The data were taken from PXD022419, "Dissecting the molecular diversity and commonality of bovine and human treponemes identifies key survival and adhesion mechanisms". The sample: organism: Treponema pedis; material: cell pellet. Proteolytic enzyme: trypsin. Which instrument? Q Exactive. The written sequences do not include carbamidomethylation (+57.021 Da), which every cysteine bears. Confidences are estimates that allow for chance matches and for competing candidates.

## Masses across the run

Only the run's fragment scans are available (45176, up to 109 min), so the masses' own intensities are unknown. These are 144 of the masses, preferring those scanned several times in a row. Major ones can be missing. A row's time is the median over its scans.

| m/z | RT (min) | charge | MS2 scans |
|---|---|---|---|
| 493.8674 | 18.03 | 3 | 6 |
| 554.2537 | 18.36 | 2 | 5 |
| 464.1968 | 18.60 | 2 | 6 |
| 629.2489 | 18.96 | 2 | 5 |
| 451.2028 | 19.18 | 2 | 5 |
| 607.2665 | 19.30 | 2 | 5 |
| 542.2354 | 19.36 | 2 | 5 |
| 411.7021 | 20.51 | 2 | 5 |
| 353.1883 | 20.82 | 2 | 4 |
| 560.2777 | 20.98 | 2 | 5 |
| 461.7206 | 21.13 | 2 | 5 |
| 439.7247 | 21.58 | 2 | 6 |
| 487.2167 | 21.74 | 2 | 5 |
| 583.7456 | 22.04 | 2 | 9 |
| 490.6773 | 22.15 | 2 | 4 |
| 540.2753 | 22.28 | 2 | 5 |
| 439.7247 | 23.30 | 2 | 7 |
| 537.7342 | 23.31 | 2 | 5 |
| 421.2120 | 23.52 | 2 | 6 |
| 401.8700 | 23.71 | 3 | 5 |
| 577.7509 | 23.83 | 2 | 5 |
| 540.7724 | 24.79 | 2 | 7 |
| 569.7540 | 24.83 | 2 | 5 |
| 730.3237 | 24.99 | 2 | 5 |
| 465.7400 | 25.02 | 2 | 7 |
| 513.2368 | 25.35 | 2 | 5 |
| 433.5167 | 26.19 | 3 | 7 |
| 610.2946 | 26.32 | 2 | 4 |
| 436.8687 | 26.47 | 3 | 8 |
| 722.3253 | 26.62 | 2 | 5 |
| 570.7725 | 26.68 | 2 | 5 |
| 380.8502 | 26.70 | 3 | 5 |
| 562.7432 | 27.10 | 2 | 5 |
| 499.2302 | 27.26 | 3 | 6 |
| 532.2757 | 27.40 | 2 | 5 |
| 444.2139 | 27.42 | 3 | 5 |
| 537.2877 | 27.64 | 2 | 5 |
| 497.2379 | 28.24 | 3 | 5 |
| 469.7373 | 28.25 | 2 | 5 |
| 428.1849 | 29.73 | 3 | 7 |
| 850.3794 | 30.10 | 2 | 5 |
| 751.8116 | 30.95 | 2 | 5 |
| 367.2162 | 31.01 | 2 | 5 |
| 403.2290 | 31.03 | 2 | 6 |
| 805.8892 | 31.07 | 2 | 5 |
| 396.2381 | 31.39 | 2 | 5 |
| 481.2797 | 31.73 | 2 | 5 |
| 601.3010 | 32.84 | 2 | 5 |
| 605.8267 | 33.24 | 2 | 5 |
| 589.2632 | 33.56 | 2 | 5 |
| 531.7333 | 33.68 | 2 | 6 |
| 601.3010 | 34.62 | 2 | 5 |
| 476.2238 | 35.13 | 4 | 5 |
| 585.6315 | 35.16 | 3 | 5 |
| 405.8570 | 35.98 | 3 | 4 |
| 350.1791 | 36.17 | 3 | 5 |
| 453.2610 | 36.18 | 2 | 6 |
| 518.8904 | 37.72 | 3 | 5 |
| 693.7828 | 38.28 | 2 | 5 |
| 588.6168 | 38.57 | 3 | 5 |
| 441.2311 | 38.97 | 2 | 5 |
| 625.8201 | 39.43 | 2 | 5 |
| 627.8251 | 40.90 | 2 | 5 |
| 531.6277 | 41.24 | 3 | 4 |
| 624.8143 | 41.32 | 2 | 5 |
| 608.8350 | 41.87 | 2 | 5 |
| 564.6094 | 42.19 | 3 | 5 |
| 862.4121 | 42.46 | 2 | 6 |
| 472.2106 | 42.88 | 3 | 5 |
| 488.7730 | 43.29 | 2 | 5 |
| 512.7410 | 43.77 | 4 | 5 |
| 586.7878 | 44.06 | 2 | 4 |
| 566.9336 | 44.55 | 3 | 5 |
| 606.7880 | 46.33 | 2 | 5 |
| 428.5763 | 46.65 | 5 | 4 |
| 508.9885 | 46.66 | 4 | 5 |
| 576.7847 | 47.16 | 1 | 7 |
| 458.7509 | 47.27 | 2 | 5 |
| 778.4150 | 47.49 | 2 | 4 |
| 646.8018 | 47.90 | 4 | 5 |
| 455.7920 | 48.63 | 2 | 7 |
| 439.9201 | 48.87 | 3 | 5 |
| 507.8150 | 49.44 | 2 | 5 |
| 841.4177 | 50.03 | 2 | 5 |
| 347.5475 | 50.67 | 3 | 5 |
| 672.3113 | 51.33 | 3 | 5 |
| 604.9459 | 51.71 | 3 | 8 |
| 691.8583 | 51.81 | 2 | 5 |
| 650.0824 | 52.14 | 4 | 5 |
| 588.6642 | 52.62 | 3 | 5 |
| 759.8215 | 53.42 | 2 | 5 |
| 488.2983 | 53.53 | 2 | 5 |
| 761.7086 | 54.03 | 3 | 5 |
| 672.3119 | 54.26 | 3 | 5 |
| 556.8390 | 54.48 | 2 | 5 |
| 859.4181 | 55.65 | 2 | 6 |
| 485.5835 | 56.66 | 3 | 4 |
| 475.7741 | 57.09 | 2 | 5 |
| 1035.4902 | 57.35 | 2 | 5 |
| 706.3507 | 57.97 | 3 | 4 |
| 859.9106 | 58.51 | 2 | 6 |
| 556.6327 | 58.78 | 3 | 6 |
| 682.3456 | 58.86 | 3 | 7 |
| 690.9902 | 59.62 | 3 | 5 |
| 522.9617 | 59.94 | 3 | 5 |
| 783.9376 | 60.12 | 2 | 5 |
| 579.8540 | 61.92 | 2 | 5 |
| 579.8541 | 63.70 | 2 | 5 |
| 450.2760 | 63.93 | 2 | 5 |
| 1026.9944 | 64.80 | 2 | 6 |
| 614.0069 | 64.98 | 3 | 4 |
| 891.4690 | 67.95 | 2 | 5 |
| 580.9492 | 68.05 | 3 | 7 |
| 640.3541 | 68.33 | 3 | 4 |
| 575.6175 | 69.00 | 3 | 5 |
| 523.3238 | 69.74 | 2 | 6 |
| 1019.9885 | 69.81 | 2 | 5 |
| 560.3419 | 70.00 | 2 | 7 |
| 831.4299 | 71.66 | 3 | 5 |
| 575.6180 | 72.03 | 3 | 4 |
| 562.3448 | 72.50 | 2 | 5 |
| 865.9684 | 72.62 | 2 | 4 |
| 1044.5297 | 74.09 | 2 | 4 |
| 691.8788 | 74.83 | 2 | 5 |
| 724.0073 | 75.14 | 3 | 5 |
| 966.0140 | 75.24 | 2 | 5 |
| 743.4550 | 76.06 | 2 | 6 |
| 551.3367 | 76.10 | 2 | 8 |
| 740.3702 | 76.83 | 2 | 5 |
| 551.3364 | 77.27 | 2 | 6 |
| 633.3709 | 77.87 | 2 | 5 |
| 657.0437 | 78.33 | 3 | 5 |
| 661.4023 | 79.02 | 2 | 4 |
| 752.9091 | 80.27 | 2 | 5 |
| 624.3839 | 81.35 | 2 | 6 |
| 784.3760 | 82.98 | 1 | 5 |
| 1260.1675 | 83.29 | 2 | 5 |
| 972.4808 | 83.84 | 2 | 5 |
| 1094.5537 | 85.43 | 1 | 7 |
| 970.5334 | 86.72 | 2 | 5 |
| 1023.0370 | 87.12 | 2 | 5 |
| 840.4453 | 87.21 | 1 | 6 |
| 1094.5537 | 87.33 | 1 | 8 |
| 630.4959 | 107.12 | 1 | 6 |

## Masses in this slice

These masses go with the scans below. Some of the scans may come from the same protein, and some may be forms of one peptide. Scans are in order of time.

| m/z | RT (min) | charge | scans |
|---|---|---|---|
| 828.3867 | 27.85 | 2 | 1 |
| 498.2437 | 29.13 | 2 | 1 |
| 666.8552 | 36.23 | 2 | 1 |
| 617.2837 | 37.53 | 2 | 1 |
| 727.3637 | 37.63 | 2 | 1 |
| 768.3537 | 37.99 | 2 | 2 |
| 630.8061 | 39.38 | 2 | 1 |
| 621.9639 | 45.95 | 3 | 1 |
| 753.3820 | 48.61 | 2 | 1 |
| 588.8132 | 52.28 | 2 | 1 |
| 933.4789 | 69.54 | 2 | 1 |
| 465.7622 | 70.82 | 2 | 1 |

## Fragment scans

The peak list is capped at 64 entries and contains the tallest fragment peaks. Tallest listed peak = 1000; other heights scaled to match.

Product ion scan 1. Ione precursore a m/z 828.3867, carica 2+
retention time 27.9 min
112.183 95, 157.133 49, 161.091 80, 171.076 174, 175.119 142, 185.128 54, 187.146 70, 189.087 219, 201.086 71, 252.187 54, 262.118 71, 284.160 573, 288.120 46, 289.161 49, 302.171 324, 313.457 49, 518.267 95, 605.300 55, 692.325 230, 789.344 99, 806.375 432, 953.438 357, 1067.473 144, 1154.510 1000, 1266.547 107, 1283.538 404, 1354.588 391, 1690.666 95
Assigned peaks: {"y1": 175.119, "y2": 289.161, "y4": 518.267, "y5": 605.300, "y6": 692.325, "y7": 806.375, "y8": 953.438, "y9": 1067.473, "y10": 1154.510, "y12": 1354.588, "b2": 189.087, "b3": 302.171, "y7-17": 789.344, "y11-17": 1266.547, "b2-18": 171.076, "b3-18": 284.160, "a2": 161.091, "internal LA-28": 157.133, "internal LA": 185.128, "internal AE": 201.086, "internal NF": 262.118, "internal AES": 288.120}
Proposed peptide: STLAESNFNSSTQNR
Estimated confidence: 99%

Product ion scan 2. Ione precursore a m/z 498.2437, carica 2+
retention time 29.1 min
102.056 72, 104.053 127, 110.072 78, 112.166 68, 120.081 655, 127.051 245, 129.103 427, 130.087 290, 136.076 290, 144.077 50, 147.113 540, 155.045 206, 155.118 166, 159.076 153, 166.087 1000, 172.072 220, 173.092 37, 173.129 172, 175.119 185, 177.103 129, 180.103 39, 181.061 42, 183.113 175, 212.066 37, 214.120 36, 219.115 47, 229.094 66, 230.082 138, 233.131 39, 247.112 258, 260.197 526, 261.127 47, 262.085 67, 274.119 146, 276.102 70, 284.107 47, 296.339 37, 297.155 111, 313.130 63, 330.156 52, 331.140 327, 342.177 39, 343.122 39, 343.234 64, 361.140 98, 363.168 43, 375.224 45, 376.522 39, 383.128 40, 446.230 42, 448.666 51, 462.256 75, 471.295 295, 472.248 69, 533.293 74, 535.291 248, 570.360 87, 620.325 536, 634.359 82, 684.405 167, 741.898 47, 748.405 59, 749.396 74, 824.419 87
Assigned peaks: {"y1": 147.113, "y2": 260.197, "y3": 375.224, "y4": 462.256, "y5": 533.293, "y6": 620.325, "y8": 824.419, "b2": 172.072, "b3": 229.094, "y1-18": 129.103, "y1-17": 130.087, "b2-17": 155.045, "b3-17": 212.066, "a2": 144.077, "internal GFSA": 363.168, "imm F": 120.081}
Proposed peptide: GNGFSASDLK
Estimated confidence: 99%

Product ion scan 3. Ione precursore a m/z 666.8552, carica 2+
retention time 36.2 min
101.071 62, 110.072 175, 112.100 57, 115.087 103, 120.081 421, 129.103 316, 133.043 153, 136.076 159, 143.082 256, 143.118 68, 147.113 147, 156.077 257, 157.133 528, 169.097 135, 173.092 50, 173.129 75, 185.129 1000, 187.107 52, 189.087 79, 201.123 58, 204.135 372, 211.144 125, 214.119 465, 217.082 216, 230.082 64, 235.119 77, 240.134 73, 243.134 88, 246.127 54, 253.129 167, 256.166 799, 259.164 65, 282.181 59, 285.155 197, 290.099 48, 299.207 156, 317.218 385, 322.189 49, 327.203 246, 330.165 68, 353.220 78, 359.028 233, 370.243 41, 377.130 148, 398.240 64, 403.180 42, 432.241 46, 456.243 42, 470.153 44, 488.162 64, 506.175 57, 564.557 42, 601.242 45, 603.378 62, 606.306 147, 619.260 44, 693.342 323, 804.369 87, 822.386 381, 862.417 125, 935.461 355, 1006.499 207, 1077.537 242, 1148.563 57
Assigned peaks: {"y1": 147.113, "y2": 204.135, "y3": 317.218, "y4": 432.241, "y6": 606.306, "y7": 693.342, "y8": 822.386, "y9": 935.461, "y10": 1006.499, "y11": 1077.537, "y12": 1148.563, "b2": 185.129, "b3": 256.166, "b4": 327.203, "b5": 398.240, "y1-18": 129.103, "y2-17": 187.107, "y3-18": 299.207, "y8-18": 804.369, "y8-17^2+": 403.180, "a2": 157.133, "a5": 370.243, "internal AA-28": 115.087, "internal AA": 143.082, "internal ES-28": 189.087, "internal AAA": 214.119, "internal ES": 217.082, "internal LE": 243.134, "internal AAAA": 285.155, "internal SSD": 290.099, "internal LES": 330.165, "internal SSSD": 377.130}
Proposed peptide: LAAAALESSSDIGK
Estimated confidence: 99%

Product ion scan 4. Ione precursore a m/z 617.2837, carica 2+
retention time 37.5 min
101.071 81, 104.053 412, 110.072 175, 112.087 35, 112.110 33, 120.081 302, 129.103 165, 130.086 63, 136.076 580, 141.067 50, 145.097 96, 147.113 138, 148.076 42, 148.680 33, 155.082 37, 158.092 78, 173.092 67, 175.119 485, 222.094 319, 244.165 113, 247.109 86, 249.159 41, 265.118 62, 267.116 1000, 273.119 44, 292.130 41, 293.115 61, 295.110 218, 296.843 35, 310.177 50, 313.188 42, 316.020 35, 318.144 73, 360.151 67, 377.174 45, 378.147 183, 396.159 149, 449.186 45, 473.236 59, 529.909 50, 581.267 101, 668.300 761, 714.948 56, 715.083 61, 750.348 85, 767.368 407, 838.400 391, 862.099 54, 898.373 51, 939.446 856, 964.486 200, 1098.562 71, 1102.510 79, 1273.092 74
Assigned peaks: {"y1": 175.119, "y3": 377.174, "y5": 581.267, "y6": 668.300, "y7": 767.368, "y8": 838.400, "y9": 939.446, "y10": 1102.510, "b2": 295.110, "b3": 396.159, "y1-17": 158.092, "y2-17": 273.119, "y3-17": 360.151, "y7-17": 750.348, "b3-18": 378.147, "b4-18": 449.186, "a2": 267.116, "internal TA-28": 145.097, "internal TA-18": 155.082, "internal TA": 173.092, "internal YT-18": 247.109, "internal YT": 265.118, "internal SGF": 292.130, "imm M": 104.053, "imm R-17": 112.087, "imm F": 120.081, "imm Y": 136.076}
Proposed peptide: MYTAVSGFSDR
Estimated confidence: 99%

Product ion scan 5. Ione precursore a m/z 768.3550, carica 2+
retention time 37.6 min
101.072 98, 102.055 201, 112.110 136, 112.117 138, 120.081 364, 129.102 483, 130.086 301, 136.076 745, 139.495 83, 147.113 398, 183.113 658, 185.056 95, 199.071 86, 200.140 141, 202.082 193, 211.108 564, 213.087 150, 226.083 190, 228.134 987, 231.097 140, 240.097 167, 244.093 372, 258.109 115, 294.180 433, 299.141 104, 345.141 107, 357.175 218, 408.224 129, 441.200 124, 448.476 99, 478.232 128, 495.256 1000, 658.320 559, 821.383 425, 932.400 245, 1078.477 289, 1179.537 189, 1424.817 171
Assigned peaks: {"y1": 147.113, "y2": 294.180, "y3": 408.224, "y4": 495.256, "y5": 658.320, "y6": 821.383, "y8": 1078.477, "y9": 1179.537, "b2": 228.134, "b3": 357.175, "y1-18": 129.102, "y1-17": 130.086, "y4-17": 478.232, "b2-17": 211.108, "b4-17": 441.200, "a2": 200.140, "internal SN": 202.082, "internal ET-18": 213.087, "internal NE-18": 226.083, "internal ET": 231.097, "internal EQ-18": 240.097, "internal NE": 244.093, "internal EQ": 258.109, "internal NET": 345.141, "imm Q": 101.072, "imm E": 102.055, "imm F": 120.081, "imm Y": 136.076}
Proposed peptide: LNETEQYYSNFK
Estimated confidence: 99%

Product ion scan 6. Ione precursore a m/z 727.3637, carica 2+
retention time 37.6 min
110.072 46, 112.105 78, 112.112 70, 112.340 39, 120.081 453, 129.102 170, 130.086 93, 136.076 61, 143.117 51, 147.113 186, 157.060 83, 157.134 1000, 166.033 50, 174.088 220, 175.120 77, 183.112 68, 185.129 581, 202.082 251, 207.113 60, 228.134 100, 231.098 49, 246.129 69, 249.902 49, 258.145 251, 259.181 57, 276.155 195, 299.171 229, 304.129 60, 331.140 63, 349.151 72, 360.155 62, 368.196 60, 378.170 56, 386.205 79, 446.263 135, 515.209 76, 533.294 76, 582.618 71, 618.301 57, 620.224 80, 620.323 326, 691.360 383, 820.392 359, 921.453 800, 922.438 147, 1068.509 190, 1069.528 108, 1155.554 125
Assigned peaks: {"y1": 147.113, "y2": 276.155, "y4": 446.263, "y5": 533.294, "y6": 620.323, "y7": 691.360, "y9": 921.453, "y10": 1068.509, "y11": 1155.554, "b2": 185.129, "b3": 299.171, "b4": 386.205, "y1-18": 129.102, "y1-17": 130.086, "y2-18": 258.145, "b4-18": 368.196, "a2": 157.134, "internal NS-28": 174.088, "internal NS": 202.082, "internal LN": 228.134, "internal TE": 231.098, "internal NSF-18": 331.140, "internal NSF": 349.151, "imm F": 120.081}
Proposed peptide: ALNSFTEASSGIEK
Estimated confidence: 99%

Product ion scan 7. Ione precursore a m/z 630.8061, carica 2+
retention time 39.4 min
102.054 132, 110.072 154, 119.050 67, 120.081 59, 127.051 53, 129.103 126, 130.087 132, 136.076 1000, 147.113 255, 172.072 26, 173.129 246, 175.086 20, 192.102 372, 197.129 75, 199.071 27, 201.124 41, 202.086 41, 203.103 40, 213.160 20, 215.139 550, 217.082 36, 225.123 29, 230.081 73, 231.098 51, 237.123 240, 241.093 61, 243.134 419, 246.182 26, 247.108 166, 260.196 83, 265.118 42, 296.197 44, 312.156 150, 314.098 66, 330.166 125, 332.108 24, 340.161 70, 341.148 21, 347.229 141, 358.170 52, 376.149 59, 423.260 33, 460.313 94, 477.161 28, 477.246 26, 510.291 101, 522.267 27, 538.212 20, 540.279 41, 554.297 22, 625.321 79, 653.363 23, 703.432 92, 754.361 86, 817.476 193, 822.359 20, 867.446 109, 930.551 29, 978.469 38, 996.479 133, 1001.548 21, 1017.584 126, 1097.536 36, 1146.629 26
Assigned peaks: {"y1": 147.113, "y2": 260.196, "y3": 423.260, "y4": 510.291, "y5": 625.321, "y6": 754.361, "y7": 867.446, "y8": 996.479, "y9": 1097.536, "b2": 265.118, "y1-18": 129.103, "y1-17": 130.087, "y8-18": 978.469, "b2-18": 247.108, "b3-18": 376.149, "a2": 237.123, "internal EDS-18": 314.098, "internal EDS": 332.108, "imm E": 102.054, "imm Y": 136.076}
Proposed peptide: YTELEDSYLK
Estimated confidence: 99%

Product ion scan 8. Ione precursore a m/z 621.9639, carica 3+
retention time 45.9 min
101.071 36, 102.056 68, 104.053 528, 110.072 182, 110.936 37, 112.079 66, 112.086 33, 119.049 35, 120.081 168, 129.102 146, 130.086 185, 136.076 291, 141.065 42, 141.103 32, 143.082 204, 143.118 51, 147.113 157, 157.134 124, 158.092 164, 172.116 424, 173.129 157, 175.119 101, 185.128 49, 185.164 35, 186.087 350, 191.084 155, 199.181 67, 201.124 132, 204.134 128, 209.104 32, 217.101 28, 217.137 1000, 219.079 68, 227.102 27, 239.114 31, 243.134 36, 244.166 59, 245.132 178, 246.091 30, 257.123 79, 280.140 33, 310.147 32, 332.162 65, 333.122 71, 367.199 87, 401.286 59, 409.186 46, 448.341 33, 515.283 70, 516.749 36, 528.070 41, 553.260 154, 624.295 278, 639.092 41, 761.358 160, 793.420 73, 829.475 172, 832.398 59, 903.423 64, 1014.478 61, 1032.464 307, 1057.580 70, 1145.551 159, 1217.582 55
Assigned peaks: {"y1": 147.113, "y2": 204.134, "y3": 367.199, "y5": 553.260, "y6": 624.295, "y7": 761.358, "y9": 903.423, "y10": 1032.464, "y10^2+": 516.749, "y11": 1145.551, "b2": 245.132, "b3": 332.162, "b8": 832.398, "y1-18": 129.102, "y1-17": 130.086, "b10-18": 1014.478, "a2": 217.137, "internal AA": 143.082, "internal AI-28": 157.134, "internal NA-28": 158.092, "internal LS-28": 173.129, "internal AI": 185.128, "internal NA": 186.087, "internal SM-28": 191.084, "internal LS": 201.124, "internal AH": 209.104, "internal SM": 219.079, "internal IE": 243.134, "internal MN": 246.091, "internal NAA": 257.123, "internal AAH": 280.140, "internal SMN": 333.122, "imm E": 102.056, "imm M": 104.053, "imm H": 110.072, "imm Y": 136.076}
Proposed peptide: MLSMNAAIEAAHAGEYGK
Estimated confidence: 99%

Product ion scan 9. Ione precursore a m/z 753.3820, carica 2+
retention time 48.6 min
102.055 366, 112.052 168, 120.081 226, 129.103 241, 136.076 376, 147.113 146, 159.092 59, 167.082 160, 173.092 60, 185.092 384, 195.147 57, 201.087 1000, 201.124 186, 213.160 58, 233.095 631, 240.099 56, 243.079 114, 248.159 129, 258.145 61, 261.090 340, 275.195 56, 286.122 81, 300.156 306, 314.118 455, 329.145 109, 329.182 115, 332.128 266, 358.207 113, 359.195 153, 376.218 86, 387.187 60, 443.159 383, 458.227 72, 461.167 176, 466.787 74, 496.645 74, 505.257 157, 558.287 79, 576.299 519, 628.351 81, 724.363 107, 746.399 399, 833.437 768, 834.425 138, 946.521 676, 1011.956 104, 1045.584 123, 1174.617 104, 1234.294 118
Assigned peaks: {"y1": 147.113, "y2": 248.159, "y3": 376.218, "y4": 505.257, "y5": 576.299, "y7": 746.399, "y8": 833.437, "y9": 946.521, "y10": 1045.584, "y11": 1174.617, "b2": 261.090, "b3": 332.128, "b4": 461.167, "y1-18": 129.103, "y3-18": 358.207, "y3-17": 359.195, "y5-18": 558.287, "b2-18": 243.079, "b3-18": 314.118, "b4-18": 443.159, "a1": 102.055, "a2": 233.095, "internal AE-28": 173.092, "internal AE": 201.087, "internal IS": 201.124, "internal VI": 213.160, "internal ISG": 258.145, "internal AEV": 300.156, "internal AEQ": 329.145, "internal SGIA": 329.182}
Proposed peptide: EMAEVISGIAEQTK
Estimated confidence: 99%

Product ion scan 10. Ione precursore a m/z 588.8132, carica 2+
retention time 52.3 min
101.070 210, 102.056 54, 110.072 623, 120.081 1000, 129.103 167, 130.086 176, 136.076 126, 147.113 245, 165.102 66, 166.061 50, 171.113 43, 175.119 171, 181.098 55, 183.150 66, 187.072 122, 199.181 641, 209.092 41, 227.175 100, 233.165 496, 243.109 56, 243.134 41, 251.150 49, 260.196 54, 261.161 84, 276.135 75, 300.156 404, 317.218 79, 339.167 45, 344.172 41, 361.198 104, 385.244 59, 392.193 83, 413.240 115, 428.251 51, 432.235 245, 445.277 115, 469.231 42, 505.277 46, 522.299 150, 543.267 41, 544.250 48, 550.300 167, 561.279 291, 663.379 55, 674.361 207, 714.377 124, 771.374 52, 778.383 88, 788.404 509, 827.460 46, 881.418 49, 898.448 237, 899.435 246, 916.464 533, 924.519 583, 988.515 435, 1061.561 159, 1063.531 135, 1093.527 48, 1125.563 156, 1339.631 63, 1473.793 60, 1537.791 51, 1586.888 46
Assigned peaks: {"y1": 175.119, "y2": 361.198, "y3": 432.235, "y4": 561.279, "y5": 674.361, "y6": 788.404, "y7": 916.464, "y8": 1063.531, "b2": 261.161, "y2-17": 344.172, "y4-18": 543.267, "y4-17": 544.250, "y6-17": 771.374, "y7-18": 898.448, "y7-17": 899.435, "a2": 233.165, "internal QN": 243.109, "internal LE": 243.134, "internal FQ": 276.135, "imm Q": 101.070, "imm E": 102.056, "imm F": 120.081}
Proposed peptide: LFQNLEAWR
Estimated confidence: 99%
Looks chimeric with: ILGELIHPIAM[Oxidation]DQGLK (3+, m/z 588.66): y1 147.113, b2 227.175, y2 260.196, y3 317.218, b4 413.240, y4 445.277, y9 988.515

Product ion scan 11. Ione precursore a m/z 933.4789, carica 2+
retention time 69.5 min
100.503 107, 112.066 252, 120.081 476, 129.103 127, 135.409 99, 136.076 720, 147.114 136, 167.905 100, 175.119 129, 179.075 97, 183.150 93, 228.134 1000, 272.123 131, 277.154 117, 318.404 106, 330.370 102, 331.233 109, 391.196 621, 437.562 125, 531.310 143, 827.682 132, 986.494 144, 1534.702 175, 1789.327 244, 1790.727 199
Assigned peaks: {"y1": 147.114, "y3": 331.233, "y5": 531.310, "b2": 228.134, "b3": 391.196, "b12": 1534.702, "y1-18": 129.103, "internal AEA": 272.123, "internal YL": 277.154, "imm F": 120.081, "imm Y": 136.076}
Proposed peptide: INYLVEYEFYAEALK as its M+1 isotope
Estimated confidence: 60%

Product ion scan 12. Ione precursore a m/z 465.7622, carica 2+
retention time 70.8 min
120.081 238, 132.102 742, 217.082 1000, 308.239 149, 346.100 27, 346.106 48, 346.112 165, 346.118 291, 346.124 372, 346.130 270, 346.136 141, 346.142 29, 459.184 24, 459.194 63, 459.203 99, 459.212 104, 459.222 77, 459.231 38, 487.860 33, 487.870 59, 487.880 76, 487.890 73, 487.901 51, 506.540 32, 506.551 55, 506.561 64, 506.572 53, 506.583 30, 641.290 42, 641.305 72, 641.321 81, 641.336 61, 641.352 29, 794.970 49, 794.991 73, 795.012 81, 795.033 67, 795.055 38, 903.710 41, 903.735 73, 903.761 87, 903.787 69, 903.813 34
Assigned peaks: {"y1": 132.102, "b2": 217.082, "b3": 346.124, "b4": 459.212}
Proposed peptide: TDEILNIL
Estimated confidence: 95%

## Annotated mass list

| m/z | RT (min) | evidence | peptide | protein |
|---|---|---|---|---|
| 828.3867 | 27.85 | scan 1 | STLAESNFNSSTQNR | Methyl-accepting chemotaxis protein (S5ZU23) |
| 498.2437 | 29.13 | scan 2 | GNGFSASDLK | Methyl-accepting chemotaxis protein (S5ZU23) |
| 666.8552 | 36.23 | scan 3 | LAAAALESSSDIGK | Methyl-accepting chemotaxis protein (S5ZU23) |
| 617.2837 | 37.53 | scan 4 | MYTAVSGFSDR | Methyl-accepting chemotaxis protein (S5ZU23) |
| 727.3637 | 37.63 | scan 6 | ALNSFTEASSGIEK | Methyl-accepting chemotaxis protein (S5ZU23) |
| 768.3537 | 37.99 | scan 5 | LNETEQYYSNFK | Methyl-accepting chemotaxis protein (S5ZU23) |
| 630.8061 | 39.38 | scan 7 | YTELEDSYLK | Methyl-accepting chemotaxis protein (S5ZU23) |
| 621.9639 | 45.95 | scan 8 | MLSMNAAIEAAHAGEYGK | Methyl-accepting chemotaxis protein (S5ZU23) |
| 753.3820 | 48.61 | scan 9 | EMAEVISGIAEQTK | Methyl-accepting chemotaxis protein (S5ZU23) |
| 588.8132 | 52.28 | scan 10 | LFQNLEAWR | Methyl-accepting chemotaxis protein (S5ZU23) |
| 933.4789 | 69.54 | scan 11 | INYLVEYEFYAEALK as its M+1 isotope (uncertain) | Methyl-accepting chemotaxis protein (S5ZU23), if the peptide is right |
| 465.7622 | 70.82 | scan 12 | TDEILNIL | Methyl-accepting chemotaxis protein (S5ZU23) |

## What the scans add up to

- Scans 1, 2, 3, 4, 5, 6, 7, 8, 9, 10 and 12: 11 peptides of Methyl-accepting chemotaxis protein (TPE_1165, S5ZU23, Treponema pedis). These scans cover residues 63-72, 75-86, 112-120, 273-286, 288-302, 353-362, 435-466, 478-491, 524-534 and 542-549 of its 549 residues. Scan 11 may belong here too.